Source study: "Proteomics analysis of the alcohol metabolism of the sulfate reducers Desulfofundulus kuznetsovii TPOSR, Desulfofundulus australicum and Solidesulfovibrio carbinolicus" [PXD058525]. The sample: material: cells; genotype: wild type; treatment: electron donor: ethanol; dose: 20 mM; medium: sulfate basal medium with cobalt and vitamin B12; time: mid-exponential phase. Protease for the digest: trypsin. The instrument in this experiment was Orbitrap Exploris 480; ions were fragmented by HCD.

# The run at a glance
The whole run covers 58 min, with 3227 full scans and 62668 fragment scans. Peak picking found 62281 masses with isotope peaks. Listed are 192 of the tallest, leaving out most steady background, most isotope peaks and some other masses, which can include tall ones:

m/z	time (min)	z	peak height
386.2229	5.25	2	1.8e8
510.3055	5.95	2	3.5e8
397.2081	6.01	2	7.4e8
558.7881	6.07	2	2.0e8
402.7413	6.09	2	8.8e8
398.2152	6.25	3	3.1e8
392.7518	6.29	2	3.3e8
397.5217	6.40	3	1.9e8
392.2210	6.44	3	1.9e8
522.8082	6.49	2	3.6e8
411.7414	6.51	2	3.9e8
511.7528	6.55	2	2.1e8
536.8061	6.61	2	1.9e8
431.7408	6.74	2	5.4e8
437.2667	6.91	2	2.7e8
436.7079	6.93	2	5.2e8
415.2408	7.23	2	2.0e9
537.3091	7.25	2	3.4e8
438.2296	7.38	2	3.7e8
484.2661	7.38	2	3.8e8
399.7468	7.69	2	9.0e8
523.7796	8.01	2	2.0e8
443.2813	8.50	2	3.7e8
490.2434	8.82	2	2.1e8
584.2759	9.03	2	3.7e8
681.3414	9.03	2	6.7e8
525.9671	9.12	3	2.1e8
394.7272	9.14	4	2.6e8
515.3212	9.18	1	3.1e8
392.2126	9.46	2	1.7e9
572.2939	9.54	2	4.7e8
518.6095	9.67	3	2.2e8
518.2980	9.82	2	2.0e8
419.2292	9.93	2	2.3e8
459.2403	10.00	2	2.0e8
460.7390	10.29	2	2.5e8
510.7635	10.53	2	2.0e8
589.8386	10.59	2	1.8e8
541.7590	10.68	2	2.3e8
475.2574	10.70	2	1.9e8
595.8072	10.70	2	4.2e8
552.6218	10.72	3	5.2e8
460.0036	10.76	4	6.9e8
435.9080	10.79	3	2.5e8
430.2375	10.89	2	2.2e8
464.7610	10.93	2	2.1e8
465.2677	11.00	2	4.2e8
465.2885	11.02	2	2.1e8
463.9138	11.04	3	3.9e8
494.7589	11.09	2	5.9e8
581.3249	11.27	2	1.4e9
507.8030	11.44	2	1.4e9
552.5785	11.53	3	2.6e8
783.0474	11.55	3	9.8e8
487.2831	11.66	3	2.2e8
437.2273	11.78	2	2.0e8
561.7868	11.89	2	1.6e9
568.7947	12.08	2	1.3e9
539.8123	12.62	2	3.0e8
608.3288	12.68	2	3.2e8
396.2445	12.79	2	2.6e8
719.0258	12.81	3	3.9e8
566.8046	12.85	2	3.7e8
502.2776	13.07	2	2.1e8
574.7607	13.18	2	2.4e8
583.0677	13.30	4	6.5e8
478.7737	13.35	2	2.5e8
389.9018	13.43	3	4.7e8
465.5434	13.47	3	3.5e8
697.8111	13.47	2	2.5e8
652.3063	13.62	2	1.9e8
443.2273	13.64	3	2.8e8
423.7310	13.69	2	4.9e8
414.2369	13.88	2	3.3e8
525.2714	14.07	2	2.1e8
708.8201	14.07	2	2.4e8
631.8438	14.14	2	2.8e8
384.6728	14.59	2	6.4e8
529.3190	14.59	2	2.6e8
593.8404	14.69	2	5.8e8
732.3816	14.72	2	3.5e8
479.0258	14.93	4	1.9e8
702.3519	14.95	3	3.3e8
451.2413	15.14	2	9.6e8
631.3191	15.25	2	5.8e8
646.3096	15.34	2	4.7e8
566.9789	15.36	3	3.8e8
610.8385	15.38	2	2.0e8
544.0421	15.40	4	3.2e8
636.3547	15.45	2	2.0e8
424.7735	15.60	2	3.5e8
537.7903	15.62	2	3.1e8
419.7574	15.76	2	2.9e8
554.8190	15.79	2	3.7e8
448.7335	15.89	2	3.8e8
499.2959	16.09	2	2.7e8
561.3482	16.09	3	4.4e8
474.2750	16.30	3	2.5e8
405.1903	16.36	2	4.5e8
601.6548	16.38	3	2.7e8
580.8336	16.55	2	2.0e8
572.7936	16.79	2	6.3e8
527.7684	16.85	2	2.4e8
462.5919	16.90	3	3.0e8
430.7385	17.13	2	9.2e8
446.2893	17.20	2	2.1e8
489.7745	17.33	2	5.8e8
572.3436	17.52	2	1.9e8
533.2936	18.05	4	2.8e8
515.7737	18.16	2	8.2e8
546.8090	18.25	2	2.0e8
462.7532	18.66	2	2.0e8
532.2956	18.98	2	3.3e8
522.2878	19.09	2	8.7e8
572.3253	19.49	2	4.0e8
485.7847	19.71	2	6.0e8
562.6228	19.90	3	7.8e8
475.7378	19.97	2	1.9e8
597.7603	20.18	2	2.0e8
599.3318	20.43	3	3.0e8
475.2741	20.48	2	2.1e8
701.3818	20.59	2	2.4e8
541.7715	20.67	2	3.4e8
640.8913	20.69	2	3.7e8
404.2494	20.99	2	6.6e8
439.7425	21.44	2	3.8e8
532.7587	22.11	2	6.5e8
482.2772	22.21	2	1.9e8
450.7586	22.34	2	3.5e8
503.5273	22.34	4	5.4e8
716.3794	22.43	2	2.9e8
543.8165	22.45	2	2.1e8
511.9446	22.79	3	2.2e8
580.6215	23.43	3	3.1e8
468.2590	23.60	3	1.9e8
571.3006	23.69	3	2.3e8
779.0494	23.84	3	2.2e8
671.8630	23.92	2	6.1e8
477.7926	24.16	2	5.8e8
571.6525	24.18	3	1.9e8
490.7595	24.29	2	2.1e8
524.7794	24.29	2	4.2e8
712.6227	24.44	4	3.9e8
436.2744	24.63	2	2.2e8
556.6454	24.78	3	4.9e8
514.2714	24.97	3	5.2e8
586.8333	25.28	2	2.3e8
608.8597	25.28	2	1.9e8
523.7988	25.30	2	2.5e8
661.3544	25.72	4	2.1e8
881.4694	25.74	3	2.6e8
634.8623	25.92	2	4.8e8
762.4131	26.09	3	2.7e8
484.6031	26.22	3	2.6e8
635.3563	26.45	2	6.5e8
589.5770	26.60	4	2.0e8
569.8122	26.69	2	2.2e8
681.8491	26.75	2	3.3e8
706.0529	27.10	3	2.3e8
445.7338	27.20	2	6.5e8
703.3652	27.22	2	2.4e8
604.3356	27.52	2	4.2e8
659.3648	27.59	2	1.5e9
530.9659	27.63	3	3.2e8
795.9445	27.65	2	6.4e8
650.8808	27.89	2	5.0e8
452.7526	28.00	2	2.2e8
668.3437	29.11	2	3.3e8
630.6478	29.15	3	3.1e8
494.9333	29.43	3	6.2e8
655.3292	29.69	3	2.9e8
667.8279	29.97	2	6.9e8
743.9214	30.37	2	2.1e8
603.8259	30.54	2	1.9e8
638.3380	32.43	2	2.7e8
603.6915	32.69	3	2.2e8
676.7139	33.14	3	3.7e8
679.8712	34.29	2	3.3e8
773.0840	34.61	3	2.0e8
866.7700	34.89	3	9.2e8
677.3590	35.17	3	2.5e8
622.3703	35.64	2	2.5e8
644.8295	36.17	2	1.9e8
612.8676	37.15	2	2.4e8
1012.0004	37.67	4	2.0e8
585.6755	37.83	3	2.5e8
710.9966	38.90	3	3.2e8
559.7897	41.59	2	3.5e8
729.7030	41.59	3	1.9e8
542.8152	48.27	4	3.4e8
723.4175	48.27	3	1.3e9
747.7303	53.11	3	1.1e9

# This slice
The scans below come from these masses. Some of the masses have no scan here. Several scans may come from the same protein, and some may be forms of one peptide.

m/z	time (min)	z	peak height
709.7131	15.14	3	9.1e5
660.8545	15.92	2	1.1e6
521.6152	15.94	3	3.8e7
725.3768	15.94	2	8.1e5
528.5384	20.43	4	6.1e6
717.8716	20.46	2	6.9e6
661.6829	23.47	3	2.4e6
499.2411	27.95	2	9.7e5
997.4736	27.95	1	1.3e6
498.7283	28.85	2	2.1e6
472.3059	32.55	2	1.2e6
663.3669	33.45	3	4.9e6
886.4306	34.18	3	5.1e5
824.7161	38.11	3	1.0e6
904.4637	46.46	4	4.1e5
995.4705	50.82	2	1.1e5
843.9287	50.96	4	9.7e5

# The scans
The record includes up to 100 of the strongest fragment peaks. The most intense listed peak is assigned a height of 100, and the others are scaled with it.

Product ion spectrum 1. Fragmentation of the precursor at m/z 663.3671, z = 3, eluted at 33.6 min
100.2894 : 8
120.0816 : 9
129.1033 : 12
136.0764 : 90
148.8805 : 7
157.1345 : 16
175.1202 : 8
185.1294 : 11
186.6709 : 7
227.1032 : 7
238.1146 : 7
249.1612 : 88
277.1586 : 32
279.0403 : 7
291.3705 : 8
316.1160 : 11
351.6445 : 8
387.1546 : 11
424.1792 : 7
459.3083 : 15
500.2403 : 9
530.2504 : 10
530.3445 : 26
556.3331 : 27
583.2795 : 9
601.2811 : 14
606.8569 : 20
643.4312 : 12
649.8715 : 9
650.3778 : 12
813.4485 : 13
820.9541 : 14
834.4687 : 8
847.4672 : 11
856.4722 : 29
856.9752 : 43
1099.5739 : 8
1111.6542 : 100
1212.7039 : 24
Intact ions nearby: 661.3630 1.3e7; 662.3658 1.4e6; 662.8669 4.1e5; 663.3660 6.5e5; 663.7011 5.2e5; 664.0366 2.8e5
Peak identities: 459.31 [y4], 530.34 [y5 +A], 643.43 [y6 +I], 1111.65 [y10], 556.33 [y10²⁺], 1212.70 [y11 +T], 606.86 [y11²⁺], 820.95 [y15²⁺], 856.47 [y16²⁺ +A], 277.16 [b2 +YL], 129.10 [y1-H2O], 847.47 [y16-H2O²⁺], 249.16 [a2], 157.13 [int(LA-CO)], 185.13 [int(LA)], 227.10 [int(PE)], 316.12 [int(GEE)], 387.15 [int(AGEE)], 136.08 [immonium Y], 856.98 [y16²⁺ M+1]
Sequence: YLAGEELTPEELIAGVRK
Confidence in the match: fairly confident

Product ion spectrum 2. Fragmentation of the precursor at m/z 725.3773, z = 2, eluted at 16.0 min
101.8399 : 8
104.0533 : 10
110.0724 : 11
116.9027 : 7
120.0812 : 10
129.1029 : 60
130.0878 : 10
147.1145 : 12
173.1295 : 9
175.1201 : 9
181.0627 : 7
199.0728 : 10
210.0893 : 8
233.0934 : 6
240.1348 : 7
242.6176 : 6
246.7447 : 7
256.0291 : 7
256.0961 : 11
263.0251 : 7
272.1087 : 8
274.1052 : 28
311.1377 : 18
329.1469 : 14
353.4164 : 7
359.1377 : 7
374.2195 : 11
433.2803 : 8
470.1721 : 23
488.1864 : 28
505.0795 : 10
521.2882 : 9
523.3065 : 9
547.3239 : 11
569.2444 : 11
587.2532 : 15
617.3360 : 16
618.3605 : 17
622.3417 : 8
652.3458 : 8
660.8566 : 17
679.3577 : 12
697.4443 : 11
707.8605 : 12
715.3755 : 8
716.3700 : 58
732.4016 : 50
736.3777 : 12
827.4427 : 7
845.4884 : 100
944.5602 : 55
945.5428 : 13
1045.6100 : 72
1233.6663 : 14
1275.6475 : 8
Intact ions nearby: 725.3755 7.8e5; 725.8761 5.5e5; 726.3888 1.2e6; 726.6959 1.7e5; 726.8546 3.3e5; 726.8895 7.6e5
Peak identities: 147.11 [y1 +K], 433.28 [y4 +TGK], 547.32 [y5 +N], 618.36 [y6 +A], 732.40 [y7 +N], 845.49 [y8 +L], 944.56 [y9 +V], 1045.61 [y10 +T], 523.31 [y10²⁺], 1233.67 [y12 +GM], 617.34 [y12²⁺], 660.86 [y13²⁺ +S], 274.11 [b3 +ESG], 129.10 [y1-H2O], 130.09 [y1-NH3], 715.38 [y7-NH3], 652.35 [y13-NH3²⁺], 199.07 [b2-H2O], 256.10 [b3-H2O], 488.19 [b5-H2O], 587.25 [b6-H2O], 716.37 [precursor-H2O²⁺], 104.05 [immonium M]
Sequence: ESGMTVLNANTGKK
Confidence in the match: confident

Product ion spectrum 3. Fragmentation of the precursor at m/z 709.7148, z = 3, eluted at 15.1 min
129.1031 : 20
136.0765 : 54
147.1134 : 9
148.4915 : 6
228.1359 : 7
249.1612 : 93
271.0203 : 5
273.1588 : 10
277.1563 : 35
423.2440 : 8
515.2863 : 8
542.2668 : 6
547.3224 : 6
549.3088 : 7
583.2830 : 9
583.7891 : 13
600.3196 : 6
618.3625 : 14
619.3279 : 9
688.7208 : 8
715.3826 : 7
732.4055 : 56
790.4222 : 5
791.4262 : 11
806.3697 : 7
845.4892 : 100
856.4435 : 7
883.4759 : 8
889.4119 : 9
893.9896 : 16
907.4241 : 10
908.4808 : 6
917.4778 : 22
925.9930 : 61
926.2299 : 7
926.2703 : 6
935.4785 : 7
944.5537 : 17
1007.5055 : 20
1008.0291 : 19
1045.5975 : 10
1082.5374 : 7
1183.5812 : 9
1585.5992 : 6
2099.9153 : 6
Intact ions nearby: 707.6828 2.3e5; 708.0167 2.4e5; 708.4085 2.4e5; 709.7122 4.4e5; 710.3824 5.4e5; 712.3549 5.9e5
Compared with scan 2, the neutral mass is about 677.38 Da heavier. Shared peaks include that scan's y1, y5, y6, y7, y8, y9 and y10.
Peak identities: 147.11 [y1 +K], 547.32 [y5], 618.36 [y6 +A], 732.41 [y7 +N], 845.49 [y8 +L], 423.24 [y8²⁺], 944.55 [y9 +V], 1045.60 [y10 +T], 925.99 [y18²⁺], 1007.51 [y19²⁺ +Y], 277.16 [b2 +LY], 549.31 [b5 +SGK], 791.43 [b7 +IE], 935.48 [b9 +SG], 1082.54 [b10 +M[Oxidation]], 1183.58 [b11 +T], 129.10 [y1-H2O], 715.38 [y7-NH3], 893.99 [y18-CH4SO²⁺], 917.48 [b9-H2O], 583.28 [b11-H2O²⁺], 249.16 [a2], 228.14 [int(LN)], 273.16 [int(SGK)], 136.08 [immonium Y]
Sequence: LYSGKIESGM[Oxidation]TVLNANTGKK
Confidence in the match: confident

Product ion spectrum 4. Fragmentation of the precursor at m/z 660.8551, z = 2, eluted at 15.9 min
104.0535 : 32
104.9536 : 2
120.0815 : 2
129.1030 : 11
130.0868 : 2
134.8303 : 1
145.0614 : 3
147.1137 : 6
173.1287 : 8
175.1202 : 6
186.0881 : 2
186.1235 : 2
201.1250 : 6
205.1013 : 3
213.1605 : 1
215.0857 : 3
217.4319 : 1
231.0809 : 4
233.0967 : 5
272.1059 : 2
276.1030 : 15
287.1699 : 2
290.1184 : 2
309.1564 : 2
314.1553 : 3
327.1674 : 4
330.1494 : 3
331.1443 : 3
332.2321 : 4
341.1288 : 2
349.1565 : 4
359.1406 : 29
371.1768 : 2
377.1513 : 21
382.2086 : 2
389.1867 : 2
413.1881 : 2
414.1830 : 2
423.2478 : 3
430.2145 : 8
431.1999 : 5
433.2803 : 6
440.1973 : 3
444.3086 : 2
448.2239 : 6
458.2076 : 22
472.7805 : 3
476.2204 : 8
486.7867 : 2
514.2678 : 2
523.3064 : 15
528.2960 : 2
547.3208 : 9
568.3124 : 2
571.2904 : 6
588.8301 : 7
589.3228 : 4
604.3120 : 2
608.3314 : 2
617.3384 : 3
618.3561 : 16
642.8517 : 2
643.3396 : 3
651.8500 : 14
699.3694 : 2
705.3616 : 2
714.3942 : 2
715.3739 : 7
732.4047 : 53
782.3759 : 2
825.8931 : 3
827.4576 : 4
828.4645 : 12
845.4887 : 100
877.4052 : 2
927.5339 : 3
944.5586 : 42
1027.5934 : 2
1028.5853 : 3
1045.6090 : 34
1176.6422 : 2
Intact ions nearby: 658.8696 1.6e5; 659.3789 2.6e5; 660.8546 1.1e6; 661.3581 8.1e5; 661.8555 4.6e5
Compared with scan 2, the neutral mass is about 129.04 Da lighter. The two peak together, so the shorter may have broken off the longer in the ion source. The peaks in common include that scan's y5, y6, y7, y8, y9, y10, y10²⁺ and y12²⁺. Moved by the same mass: that scan's b3 to 145.06 (b2 here).
Peak identities: 147.11 [y1 +K], 332.23 [y3 +GK], 433.28 [y4 +T], 547.32 [y5 +N], 618.36 [y6 +A], 732.40 [y7 +N], 845.49 [y8 +L], 423.25 [y8²⁺], 944.56 [y9 +V], 472.78 [y9²⁺], 1045.61 [y10 +T], 523.31 [y10²⁺], 1176.64 [y11 +M], 588.83 [y11²⁺], 617.34 [y12²⁺ +G], 145.06 [b2 +SG], 276.10 [b3 +M], 377.15 [b4 +T], 476.22 [b5 +V], 129.10 [y1-H2O], 130.09 [y1-NH3], 714.39 [y7-H2O], 715.37 [y7-NH3], 828.46 [y8-NH3], 927.53 [y9-NH3], 1027.59 [y10-H2O], 1028.59 [y10-NH3], 608.33 [y12-H2O²⁺], 359.14 [b4-H2O], 458.21 [b5-H2O], 571.29 [b6-H2O], 349.16 [a4], 448.22 [a5], 651.85 [precursor-H2O²⁺], 173.13 [int(TV-CO)], 186.09 [int(NA)], 186.12 [int(GK)], 201.13 [int(TV)], 205.10 [int(MT-CO)], 213.16 [int(VL)], 215.09 [int(MT-H2O)], 233.10 [int(MT)], 272.11 [int(GMT-H2O)], 290.12 [int(GMT)], 389.19 [int(GMTV)], 104.05 [immonium M]
Sequence: SGMTVLNANTGKK
Confidence in the match: confident

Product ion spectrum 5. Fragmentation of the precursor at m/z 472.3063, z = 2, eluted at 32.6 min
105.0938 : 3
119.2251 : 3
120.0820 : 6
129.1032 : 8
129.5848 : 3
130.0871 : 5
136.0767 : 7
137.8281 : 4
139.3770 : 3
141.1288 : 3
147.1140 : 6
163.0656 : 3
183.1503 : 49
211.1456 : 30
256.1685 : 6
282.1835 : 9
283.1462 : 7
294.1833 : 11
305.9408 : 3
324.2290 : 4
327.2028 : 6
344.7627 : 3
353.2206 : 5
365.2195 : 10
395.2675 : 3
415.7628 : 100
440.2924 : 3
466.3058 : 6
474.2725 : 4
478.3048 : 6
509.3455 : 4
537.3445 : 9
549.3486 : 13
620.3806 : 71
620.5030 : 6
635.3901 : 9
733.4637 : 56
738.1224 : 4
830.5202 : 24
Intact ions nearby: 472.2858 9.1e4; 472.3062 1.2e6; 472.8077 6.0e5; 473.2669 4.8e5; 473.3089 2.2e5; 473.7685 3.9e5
Peak identities: 147.11 [y1 +K], 294.18 [y2 +F], 365.22 [y3 +A], 478.30 [y4 +L], 549.35 [y5 +A], 620.38 [y6 +A], 733.46 [y7 +L], 830.52 [y8 +P], 415.76 [y8²⁺], 211.15 [b2 +LP], 324.23 [b3 +L], 395.27 [b4 +A], 466.31 [b5 +A], 129.10 [y1-H2O], 130.09 [y1-NH3], 183.15 [a2], 256.17 [int(LAA)], 282.18 [int(PLA)], 327.20 [int(AALA)], 353.22 [int(PLAA)], 537.34 [int(PLAALA)], 120.08 [immonium F]
Sequence: LPLAALAFK
Confidence in the match: confident

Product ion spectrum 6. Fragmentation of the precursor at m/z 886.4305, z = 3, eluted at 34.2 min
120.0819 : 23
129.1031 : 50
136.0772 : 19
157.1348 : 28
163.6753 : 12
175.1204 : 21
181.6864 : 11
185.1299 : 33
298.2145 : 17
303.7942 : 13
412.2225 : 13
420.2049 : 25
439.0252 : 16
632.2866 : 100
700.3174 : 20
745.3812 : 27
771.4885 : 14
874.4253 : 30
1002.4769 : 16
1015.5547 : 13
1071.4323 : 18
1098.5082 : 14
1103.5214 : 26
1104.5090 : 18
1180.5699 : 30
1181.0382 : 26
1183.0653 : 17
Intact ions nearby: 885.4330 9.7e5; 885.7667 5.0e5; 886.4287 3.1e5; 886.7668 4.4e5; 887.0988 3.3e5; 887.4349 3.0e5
Peak identities: 175.12 [y1 +R], 420.20 [y3 +NM], 632.29 [y5 +PD], 1002.48 [y8 +QEI], 1103.52 [y9 +T], 185.13 [b2 +AL], 298.21 [b3 +I], 157.13 [a2], 120.08 [immonium F], 136.08 [immonium Y]
Sequence: ALIFDDATMGKEYVTQEIPDNMR
Confidence in the match: fairly confident

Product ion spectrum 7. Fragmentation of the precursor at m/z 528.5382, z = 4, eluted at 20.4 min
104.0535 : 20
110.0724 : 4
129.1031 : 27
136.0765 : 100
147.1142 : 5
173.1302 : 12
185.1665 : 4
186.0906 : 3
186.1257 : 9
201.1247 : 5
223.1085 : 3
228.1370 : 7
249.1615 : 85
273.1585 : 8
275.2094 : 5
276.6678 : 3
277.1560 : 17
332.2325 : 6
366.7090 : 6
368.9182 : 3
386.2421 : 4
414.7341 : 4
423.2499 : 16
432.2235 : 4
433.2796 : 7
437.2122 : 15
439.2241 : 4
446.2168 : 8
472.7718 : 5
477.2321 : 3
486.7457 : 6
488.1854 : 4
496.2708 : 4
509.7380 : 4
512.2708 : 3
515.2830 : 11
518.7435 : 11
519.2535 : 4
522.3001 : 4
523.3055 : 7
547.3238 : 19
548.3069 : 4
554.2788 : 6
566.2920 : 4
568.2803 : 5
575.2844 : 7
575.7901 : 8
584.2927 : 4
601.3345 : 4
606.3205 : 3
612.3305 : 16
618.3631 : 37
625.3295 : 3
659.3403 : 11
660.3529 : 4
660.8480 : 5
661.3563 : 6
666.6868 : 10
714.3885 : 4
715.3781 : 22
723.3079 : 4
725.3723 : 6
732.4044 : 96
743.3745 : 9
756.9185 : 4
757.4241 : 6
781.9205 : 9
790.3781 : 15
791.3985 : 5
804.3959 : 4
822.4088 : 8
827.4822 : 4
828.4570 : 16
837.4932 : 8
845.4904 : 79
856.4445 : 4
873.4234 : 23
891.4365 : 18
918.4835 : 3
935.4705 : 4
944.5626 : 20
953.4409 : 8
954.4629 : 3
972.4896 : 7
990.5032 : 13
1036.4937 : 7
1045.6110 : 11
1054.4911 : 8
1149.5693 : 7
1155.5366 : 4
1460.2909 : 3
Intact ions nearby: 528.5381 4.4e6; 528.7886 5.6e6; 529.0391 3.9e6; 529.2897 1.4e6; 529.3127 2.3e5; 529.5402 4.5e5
Compared with scan 3, the neutral mass is about 16.00 Da lighter. The peaks in common include that scan's y1, y5, y6, y7, y8, y8²⁺, y9 and y10.
Peak identities: 147.11 [y1 +K], 275.21 [y2 +K], 332.23 [y3 +G], 433.28 [y4 +T], 547.32 [y5 +N], 618.36 [y6 +A], 732.40 [y7 +N], 366.71 [y7²⁺], 845.49 [y8 +L], 423.25 [y8²⁺], 944.56 [y9 +V], 1045.61 [y10 +T], 523.31 [y10²⁺], 660.85 [y13²⁺ +SGM], 725.37 [y14²⁺ +E], 781.92 [y15²⁺ +I], 612.33 [y18³⁺ +SGK], 666.69 [y19³⁺ +Y], 277.16 [b2 +LY], 584.29 [b11²⁺], 129.10 [y1-H2O], 601.33 [y6-NH3], 714.39 [y7-H2O], 715.38 [y7-NH3], 827.48 [y8-H2O], 828.46 [y8-NH3], 414.73 [y8-NH3²⁺], 990.50 [y19-H2O²⁺], 1149.57 [b11-H2O], 575.28 [b11-H2O²⁺], 575.79 [b11-NH3²⁺], 249.16 [a2], 173.13 [int(TV-CO)], 186.09 [int(NA)], 186.13 [int(GK)], 201.12 [int(TV)], 228.14 [int(LN)], 273.16 [int(SGK)], 386.24 [int(SGKI)], 104.05 [immonium M], 136.08 [immonium Y]
Sequence: LYSGKIESGMTVLNANTGKK
Confidence in the match: confident

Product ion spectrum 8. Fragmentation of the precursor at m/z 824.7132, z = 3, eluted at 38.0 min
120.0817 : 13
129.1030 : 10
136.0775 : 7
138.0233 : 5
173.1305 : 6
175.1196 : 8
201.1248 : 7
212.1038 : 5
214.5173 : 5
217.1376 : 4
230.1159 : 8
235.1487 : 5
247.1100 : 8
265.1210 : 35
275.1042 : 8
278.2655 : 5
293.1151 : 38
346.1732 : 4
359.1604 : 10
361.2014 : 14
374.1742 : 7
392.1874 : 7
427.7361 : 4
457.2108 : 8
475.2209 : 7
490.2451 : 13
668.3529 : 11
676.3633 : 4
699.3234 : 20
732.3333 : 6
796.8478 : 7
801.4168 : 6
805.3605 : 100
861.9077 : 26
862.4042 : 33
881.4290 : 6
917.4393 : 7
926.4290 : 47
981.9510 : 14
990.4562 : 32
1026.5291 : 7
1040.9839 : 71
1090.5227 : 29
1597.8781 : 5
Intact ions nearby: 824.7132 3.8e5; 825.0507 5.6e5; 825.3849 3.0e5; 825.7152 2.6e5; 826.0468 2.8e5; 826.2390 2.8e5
Peak identities: 175.12 [y1 +R], 361.20 [y2 +W], 490.25 [y3 +E], 881.43 [y6 +LYD], 699.32 [y10²⁺], 805.36 [y12²⁺ +PD], 861.91 [y13²⁺ +I], 926.43 [y14²⁺ +E], 990.46 [y15²⁺ +Q], 1040.98 [y16²⁺ +T], 1090.52 [y17²⁺ +V], 293.12 [b2 +EY], 392.19 [b3 +V], 796.85 [y12-NH3²⁺], 981.95 [y15-NH3²⁺], 275.10 [b2-H2O], 374.17 [b3-H2O], 475.22 [b4-H2O], 732.33 [b6-H2O], 265.12 [a2], 173.13 [int(VT-CO)], 201.12 [int(VT)], 212.10 [int(TQ-H2O)], 230.12 [int(TQ)], 359.16 [int(TQE)], 136.08 [immonium Y], 862.40 [y13²⁺ M+1]
Sequence: EYVTQEIPDNMRDLYDEWR
Confidence in the match: confident

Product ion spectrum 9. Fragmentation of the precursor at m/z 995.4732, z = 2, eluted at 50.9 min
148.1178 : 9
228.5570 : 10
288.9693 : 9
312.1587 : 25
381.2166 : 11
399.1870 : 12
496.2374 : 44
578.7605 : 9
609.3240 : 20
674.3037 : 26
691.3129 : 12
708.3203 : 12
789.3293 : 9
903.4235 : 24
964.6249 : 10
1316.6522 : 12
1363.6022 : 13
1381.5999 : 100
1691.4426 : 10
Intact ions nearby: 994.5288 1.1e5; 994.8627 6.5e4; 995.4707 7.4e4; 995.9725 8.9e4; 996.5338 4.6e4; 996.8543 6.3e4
Peak identities: 674.30 [y6], 789.33 [y7 +D], 1381.60 [y13], 691.31 [y13²⁺], 903.42 [y17²⁺], 381.22 [b4], 496.24 [b5 +D], 609.32 [b6 +I], 1316.65 [b13], 1363.60 [y13-H2O], 312.16 [int(PVD)], 399.19 [int(SPVD)]
Sequence: PSPVDIPAMVGHDPDDAEK
Confidence in the match: fairly confident

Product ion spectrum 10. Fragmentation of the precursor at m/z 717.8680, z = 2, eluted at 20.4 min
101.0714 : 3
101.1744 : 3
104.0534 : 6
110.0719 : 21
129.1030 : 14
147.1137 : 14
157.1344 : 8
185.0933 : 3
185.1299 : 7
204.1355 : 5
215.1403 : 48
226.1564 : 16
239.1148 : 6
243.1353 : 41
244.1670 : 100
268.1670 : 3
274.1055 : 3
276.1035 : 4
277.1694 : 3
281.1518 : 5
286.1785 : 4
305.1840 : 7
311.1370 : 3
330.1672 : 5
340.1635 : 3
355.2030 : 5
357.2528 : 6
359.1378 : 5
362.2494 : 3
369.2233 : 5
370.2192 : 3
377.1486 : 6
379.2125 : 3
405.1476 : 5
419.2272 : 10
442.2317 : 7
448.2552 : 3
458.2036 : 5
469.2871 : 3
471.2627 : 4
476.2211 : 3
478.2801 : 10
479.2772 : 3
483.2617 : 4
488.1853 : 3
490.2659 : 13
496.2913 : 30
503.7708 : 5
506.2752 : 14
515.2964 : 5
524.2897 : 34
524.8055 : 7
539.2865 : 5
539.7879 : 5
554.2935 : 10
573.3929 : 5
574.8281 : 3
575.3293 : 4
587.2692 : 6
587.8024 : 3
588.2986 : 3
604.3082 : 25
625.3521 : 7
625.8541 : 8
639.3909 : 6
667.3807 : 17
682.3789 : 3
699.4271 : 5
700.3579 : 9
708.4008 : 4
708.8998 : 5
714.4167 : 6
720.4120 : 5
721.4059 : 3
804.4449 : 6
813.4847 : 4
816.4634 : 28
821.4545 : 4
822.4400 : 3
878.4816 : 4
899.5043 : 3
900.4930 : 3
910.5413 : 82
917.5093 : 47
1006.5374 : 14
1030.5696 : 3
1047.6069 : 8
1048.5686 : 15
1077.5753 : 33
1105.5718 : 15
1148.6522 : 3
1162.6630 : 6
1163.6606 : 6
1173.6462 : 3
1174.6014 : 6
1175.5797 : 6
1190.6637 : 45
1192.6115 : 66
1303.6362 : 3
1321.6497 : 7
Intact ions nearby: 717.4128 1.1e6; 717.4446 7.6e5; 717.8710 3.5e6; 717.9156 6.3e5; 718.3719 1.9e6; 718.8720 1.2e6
Peak identities: 147.11 [y1 +K], 204.14 [y2 +G], 305.18 [y3 +T], 419.23 [y4 +N], 490.27 [y5 +A], 604.31 [y6 +N], 816.46 [y8 +VL], 917.51 [y9 +T], 1105.57 [y11 +GM], 1192.61 [y12 +S], 1321.65 [y13 +E], 243.14 [b2 +IE], 330.17 [b3 +S], 129.10 [y1-H2O], 899.50 [y9-H2O], 1174.60 [y12-H2O], 1175.58 [y12-NH3], 587.80 [y12-H2O²⁺], 588.30 [y12-NH3²⁺], 1303.64 [y13-H2O], 215.14 [a2], 274.11 [int(ESG)], 276.10 [int(SGM)], 377.15 [int(SGMT)], 405.15 [int(ESGM)], 104.05 [immonium M]
Sequence: IESGMTVLNANTGK
Confidence in the match: confident

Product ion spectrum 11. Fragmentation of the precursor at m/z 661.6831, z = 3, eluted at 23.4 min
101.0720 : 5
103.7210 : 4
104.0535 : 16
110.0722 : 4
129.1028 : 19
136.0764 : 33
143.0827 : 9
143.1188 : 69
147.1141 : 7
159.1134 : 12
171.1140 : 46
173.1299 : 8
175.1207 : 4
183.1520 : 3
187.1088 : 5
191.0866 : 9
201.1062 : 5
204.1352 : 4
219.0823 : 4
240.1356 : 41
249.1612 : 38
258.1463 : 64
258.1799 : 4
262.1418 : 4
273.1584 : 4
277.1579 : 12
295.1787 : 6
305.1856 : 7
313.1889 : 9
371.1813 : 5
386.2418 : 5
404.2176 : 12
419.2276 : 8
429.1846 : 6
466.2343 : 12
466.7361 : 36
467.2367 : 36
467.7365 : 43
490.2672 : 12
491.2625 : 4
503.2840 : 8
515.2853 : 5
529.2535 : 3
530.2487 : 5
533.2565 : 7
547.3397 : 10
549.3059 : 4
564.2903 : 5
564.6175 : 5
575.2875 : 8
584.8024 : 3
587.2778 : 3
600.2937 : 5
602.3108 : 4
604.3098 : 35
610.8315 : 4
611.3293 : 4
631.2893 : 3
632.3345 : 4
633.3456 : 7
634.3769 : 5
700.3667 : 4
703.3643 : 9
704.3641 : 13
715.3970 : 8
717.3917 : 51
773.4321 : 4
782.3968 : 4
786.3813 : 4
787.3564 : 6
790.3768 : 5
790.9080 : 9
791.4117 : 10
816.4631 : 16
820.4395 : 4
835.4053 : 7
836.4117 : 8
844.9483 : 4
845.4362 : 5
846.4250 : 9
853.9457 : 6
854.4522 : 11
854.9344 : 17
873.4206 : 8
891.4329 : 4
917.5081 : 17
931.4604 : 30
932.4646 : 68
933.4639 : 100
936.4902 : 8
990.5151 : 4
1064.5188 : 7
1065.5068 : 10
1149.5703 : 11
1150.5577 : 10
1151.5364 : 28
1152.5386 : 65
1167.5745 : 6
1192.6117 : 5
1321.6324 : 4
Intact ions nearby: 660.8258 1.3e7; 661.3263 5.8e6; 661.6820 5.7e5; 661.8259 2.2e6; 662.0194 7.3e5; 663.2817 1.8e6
Compared with scan 7, the neutral mass is about 128.10 Da lighter. Recurring here: that scan's b2 and y1. Moved by the same mass: scan 7's y3 to 204.14 (y2 here), y4 to 305.19 (y3 here), y5 to 419.23 (y4 here), y6 to 490.27 (y5 here), y7 to 604.31 (y6 here).
Peak identities: 147.11 [y1 +K], 204.14 [y2 +G], 305.19 [y3 +T], 419.23 [y4 +N], 490.27 [y5 +A], 604.31 [y6 +N], 717.39 [y7 +L], 816.46 [y8 +V], 917.51 [y9 +T], 1192.61 [y12 +SGM], 1321.63 [y13 +E], 853.95 [y17²⁺], 277.16 [b2 +LY], 549.31 [b5 +SGK], 1167.57 [b11], 129.10 [y1-H2O], 187.11 [y2-NH3], 587.28 [y6-NH3], 700.37 [y7-NH3], 844.95 [y17-H2O²⁺], 845.44 [y17-NH3²⁺], 773.43 [b7-H2O], 1149.57 [b11-H2O], 1150.56 [b11-NH3], 575.29 [b11-H2O²⁺], 249.16 [a2], 273.16 [int(SGK)], 386.24 [int(SGKI)], 104.05 [immonium M], 136.08 [immonium Y], 854.45 [y17²⁺ M+1]
Sequence: LYSGKIESGMTVLNANTGK
Confidence in the match: confident
Probably co-isolated: AVSMPMAEVAADK [z=2] - 171.11 [b2], 258.15 [b3], 262.14 [y2], 404.22 [y4], 503.28 [y5], 703.36 [y7], 931.46 [y9]

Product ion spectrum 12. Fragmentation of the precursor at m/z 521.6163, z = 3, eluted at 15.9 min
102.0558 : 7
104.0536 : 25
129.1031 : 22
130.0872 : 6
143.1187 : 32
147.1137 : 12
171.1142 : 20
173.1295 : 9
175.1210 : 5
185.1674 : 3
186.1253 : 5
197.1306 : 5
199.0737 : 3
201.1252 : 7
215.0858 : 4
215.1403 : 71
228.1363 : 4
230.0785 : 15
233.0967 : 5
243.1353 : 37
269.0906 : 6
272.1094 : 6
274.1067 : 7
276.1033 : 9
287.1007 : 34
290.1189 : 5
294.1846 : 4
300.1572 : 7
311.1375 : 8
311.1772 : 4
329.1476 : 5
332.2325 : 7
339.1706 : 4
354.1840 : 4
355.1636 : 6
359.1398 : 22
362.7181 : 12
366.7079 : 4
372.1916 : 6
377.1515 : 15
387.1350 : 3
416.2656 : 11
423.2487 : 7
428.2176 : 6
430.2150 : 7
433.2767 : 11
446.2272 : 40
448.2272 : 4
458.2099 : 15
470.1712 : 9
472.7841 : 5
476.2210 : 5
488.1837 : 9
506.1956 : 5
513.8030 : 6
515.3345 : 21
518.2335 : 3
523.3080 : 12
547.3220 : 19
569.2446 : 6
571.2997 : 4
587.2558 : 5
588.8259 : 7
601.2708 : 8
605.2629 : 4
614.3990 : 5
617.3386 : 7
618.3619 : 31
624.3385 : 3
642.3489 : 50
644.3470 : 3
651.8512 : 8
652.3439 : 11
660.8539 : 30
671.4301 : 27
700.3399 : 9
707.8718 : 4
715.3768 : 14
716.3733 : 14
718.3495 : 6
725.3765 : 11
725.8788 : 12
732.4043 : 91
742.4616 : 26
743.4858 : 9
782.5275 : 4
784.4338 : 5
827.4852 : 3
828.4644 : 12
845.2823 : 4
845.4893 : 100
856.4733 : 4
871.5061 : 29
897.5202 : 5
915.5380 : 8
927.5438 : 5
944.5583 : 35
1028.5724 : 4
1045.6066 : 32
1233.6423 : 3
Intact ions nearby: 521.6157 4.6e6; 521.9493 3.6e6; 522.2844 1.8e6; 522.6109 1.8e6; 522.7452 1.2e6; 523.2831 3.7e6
Relative to scan 2, the neutral mass is about 113.09 Da heavier. The two peak together, so the shorter may have broken off the longer in the ion source. Shared peaks include scan 2's y6, y7, y8, y9, y10, y10²⁺, y12²⁺ and y13²⁺.
Peak identities: 147.11 [y1 +K], 332.23 [y3 +GK], 433.28 [y4 +T], 547.32 [y5 +N], 618.36 [y6 +A], 732.40 [y7 +N], 366.71 [y7²⁺], 845.49 [y8 +L], 423.25 [y8²⁺], 944.56 [y9 +V], 472.78 [y9²⁺], 1045.61 [y10 +T], 523.31 [y10²⁺], 588.83 [y11²⁺ +M], 617.34 [y12²⁺ +G], 660.85 [y13²⁺ +S], 725.38 [y14²⁺ +E], 243.14 [b2 +IE], 518.23 [b5 +SGM], 718.35 [b7 +TV], 129.10 [y1-H2O], 130.09 [y1-NH3], 715.38 [y7-NH3], 827.49 [y8-H2O], 828.46 [y8-NH3], 1028.57 [y10-NH3], 651.85 [y13-H2O²⁺], 652.34 [y13-NH3²⁺], 716.37 [y14-H2O²⁺], 601.27 [b6-H2O], 700.34 [b7-H2O], 215.14 [a2], 173.13 [int(TV-CO)], 186.13 [int(GK)], 201.13 [int(TV)], 215.09 [int(MT-H2O)], 228.14 [int(LN)], 233.10 [int(MT)], 272.11 [int(GMT-H2O)], 274.11 [int(ESG)], 276.10 [int(SGM)], 290.12 [int(GMT)], 377.15 [int(SGMT)], 102.06 [immonium E], 104.05 [immonium M], 725.88 [y14²⁺ M+1]
Sequence: IESGMTVLNANTGKK
Confidence in the match: confident
Probably co-isolated: AVEAGVVAVAR [z=2] - 171.11 [b2], 175.12 [y1], 300.16 [b3], 416.27 [y4], 428.22 [b5], 515.33 [y5], 614.40 [y6], 742.46 [y8], 871.51 [y9]

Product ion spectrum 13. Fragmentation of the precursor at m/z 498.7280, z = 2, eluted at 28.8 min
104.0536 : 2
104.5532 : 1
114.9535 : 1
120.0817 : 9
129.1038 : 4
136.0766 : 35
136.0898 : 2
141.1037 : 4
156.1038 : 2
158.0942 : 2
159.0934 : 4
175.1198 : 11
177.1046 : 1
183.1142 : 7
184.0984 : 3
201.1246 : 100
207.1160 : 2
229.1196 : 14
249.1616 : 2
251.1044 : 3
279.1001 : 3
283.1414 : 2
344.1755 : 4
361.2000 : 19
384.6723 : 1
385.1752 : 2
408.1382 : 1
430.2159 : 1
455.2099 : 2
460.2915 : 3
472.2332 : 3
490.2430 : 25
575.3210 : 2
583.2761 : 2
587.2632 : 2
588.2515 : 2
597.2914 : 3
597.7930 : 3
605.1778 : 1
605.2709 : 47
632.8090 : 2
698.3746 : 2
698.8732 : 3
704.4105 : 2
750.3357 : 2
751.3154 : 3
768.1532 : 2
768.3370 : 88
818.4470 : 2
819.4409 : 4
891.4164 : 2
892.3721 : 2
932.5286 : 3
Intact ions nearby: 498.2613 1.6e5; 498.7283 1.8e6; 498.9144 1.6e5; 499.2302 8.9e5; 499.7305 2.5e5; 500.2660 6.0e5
Relative to scan 8, this peptide measures about 1475.68 Da lighter. The peaks in common include scan 8's y1, y2 and y3.
Peak identities: 175.12 [y1 +R], 361.20 [y2 +W], 490.24 [y3 +E], 605.27 [y4 +D], 768.34 [y5 +Y], 384.67 [y5²⁺], 229.12 [b2 +DL], 158.09 [y1-NH3], 344.18 [y2-NH3], 472.23 [y3-H2O], 587.26 [y4-H2O], 751.32 [y5-NH3], 201.12 [a2], 251.10 [int(YD-CO)], 279.10 [int(YD)], 136.08 [immonium Y], 159.09 [immonium W]
Sequence: DLYDEWR
Confidence in the match: confident

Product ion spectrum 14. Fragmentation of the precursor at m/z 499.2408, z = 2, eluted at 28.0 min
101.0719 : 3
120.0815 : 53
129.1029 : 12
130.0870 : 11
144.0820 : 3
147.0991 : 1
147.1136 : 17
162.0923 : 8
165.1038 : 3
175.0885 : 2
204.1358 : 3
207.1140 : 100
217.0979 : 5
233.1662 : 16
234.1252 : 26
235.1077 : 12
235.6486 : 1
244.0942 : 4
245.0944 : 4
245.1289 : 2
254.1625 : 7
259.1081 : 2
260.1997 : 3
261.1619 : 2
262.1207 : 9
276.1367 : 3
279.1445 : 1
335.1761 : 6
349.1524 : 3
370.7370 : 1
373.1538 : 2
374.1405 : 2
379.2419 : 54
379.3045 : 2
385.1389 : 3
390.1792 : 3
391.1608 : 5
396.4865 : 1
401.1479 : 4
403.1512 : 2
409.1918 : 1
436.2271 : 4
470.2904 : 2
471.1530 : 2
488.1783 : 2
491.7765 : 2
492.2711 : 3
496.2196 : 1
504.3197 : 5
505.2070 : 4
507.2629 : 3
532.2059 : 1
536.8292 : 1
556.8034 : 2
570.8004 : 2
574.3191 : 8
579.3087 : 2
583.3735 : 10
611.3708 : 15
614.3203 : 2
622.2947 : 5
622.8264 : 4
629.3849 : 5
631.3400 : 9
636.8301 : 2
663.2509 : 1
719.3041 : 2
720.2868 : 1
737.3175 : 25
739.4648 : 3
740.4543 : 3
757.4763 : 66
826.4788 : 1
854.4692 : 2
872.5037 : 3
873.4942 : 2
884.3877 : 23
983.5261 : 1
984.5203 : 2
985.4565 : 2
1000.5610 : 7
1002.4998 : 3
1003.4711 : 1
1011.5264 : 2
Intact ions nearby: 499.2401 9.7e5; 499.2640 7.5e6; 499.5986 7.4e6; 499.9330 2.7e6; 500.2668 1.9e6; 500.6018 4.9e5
Peak identities: 147.11 [y1 +K], 204.14 [y2 +G], 335.18 [y3 +M], 436.23 [y4 +T], 507.26 [y5 +A], 622.29 [y6 +D], 737.32 [y7 +D], 884.39 [y8 +F], 261.16 [b2 +IF], 129.10 [y1-H2O], 130.09 [y1-NH3], 245.13 [y5-H2O²⁺], 719.30 [y7-H2O], 720.29 [y7-NH3], 233.17 [a2], 403.15 [int(DDAT)], 120.08 [immonium F]
Sequence: IFDDATMGK
Confidence in the match: confident

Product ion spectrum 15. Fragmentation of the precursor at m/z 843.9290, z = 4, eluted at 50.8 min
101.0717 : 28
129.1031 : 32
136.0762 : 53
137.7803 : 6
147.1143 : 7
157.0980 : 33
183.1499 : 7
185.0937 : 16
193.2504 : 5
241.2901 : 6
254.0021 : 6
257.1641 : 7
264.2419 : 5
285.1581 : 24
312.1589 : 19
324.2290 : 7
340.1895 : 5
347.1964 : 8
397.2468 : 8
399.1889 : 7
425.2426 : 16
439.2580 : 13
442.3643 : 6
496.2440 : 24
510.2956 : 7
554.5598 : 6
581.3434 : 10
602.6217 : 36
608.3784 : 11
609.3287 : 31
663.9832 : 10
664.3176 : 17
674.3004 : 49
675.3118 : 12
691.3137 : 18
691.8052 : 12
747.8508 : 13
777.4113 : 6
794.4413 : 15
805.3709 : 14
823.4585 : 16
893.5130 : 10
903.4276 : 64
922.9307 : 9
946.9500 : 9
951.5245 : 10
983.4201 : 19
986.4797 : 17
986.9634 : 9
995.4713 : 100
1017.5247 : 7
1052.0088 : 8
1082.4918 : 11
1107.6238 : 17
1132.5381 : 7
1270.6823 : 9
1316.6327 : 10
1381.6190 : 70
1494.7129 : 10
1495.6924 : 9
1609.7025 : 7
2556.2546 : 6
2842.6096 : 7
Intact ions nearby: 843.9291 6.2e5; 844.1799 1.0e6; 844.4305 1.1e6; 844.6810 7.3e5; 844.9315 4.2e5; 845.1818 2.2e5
Against scan 9, the neutral mass is about 1382.76 Da heavier. Recurring here: that scan's y6, y13, y13²⁺ and y17²⁺.
Peak identities: 147.11 [y1 +K], 347.20 [y3 +AE], 674.30 [y6 +PDD], 983.42 [y9 +GHD], 1082.49 [y10 +V], 1381.62 [y13 +PAM], 691.31 [y13²⁺], 1494.71 [y14 +I], 747.85 [y14²⁺], 1609.70 [y15 +D], 805.37 [y15²⁺], 903.43 [y17²⁺ +PV], 602.62 [y17³⁺], 946.95 [y18²⁺ +S], 995.47 [y19²⁺ +P], 663.98 [y19³⁺], 1052.01 [y20²⁺ +L], 157.10 [b2 +GV], 285.16 [b3 +Q], 608.38 [b6 +PLL], 794.44 [b8 +DA], 893.51 [b9 +V], 1107.62 [b11 +VD], 1270.68 [b12 +Y], 986.48 [y19-H2O²⁺], 986.96 [y19-NH3²⁺], 1316.63 [y25-H2O²⁺], 777.41 [b8-NH3], 129.10 [a2], 257.16 [a3], 185.09 [int(PS)], 312.16 [int(PVD)], 324.23 [int(PLL)], 399.19 [int(SPVD)], 425.24 [int(PVDI)], 439.26 [int(PLLD)], 496.24 [int(PSPVD)], 510.30 [int(PLLDA)], 609.33 [int(PSPVDI)], 101.07 [immonium Q], 136.08 [immonium Y], 664.32 [y19³⁺ M+1]
Sequence: GVQPLLDAVVDYLPSPVDIPAMVGHDPDDAEK
Confidence in the match: confident

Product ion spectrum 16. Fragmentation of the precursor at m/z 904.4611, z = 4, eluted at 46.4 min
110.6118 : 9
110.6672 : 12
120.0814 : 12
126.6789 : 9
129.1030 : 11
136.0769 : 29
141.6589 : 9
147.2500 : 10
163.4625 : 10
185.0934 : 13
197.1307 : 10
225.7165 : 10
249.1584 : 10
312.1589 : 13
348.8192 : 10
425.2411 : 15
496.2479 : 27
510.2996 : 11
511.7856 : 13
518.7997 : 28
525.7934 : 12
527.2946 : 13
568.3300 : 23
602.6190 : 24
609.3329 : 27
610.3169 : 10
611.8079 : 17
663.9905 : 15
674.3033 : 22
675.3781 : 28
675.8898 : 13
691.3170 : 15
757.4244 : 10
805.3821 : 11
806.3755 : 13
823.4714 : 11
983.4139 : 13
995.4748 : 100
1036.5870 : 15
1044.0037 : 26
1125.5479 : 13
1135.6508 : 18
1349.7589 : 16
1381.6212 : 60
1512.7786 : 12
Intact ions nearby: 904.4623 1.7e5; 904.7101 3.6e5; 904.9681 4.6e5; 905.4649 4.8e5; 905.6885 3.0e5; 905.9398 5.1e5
Against scan 15, this peptide measures about 242.13 Da heavier. The peaks in common include scan 15's y6, y9, y13, y13²⁺, y15²⁺, y17³⁺, y19²⁺ and y19³⁺. Moved by the same mass: that scan's b3 to 527.29 (b5 here), b8 to 1036.59 (b10 here), b9 to 1135.65 (b11 here), b11 to 1349.76 (b13 here), b12 to 1512.78 (b14 here).
Peak identities: 674.30 [y6], 983.41 [y9 +GHD], 1381.62 [y13], 691.32 [y13²⁺], 805.38 [y15²⁺ +DI], 602.62 [y17³⁺ +PV], 995.47 [y19²⁺ +PS], 663.99 [y19³⁺], 527.29 [b5], 1036.59 [b10], 518.80 [b10²⁺], 1135.65 [b11 +V], 568.33 [b11²⁺], 1349.76 [b13 +VD], 675.38 [b13²⁺], 1512.78 [b14 +Y], 129.10 [y1-H2O], 185.09 [int(PS)], 197.13 [int(PV)], 312.16 [int(PVD)], 425.24 [int(PVDI)], 496.25 [int(PSPVD)], 510.30 [int(PLLDA)], 609.33 [int(PSPVDI)], 136.08 [immonium Y]
Sequence: NKGVQPLLDAVVDYLPSPVDIPAMVGHDPDDAEK
Confidence in the match: fairly confident

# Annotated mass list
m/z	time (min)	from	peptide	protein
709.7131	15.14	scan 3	LYSGKIESGM[Oxidation]TVLNANTGKK	fusA
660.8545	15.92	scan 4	SGMTVLNANTGKK	fusA
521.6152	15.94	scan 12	IESGMTVLNANTGKK	fusA
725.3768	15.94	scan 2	ESGMTVLNANTGKK	fusA
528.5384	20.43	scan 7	LYSGKIESGMTVLNANTGKK	fusA
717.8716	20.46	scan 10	IESGMTVLNANTGK	fusA
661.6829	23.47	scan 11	LYSGKIESGMTVLNANTGK	fusA
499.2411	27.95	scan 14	IFDDATMGK	fusA
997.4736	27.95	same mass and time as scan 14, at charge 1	IFDDATMGK	fusA
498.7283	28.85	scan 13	DLYDEWR	fusA
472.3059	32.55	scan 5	LPLAALAFK	fusA
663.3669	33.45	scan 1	YLAGEELTPEELIAGVRK	fusA
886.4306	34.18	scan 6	ALIFDDATMGKEYVTQEIPDNMR	fusA
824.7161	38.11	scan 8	EYVTQEIPDNMRDLYDEWR	fusA
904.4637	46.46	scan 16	NKGVQPLLDAVVDYLPSPVDIPAMVGHDPDDAEK	fusA
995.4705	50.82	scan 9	PSPVDIPAMVGHDPDDAEK	fusA
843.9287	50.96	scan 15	GVQPLLDAVVDYLPSPVDIPAMVGHDPDDAEK	fusA

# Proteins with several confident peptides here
- Scans 1, 2, 3, 4, 5, 6, 7, 8, 9, 10, 11, 12, 13, 14, 15 and 16: 15 peptides of Elongation factor G (fusA, A0A4P6HNU5, Solidesulfovibrio carbinolicus). These scans cover residues 183-212, 230-247, 265-298, 308-316 and 331-350 of its 690 residues.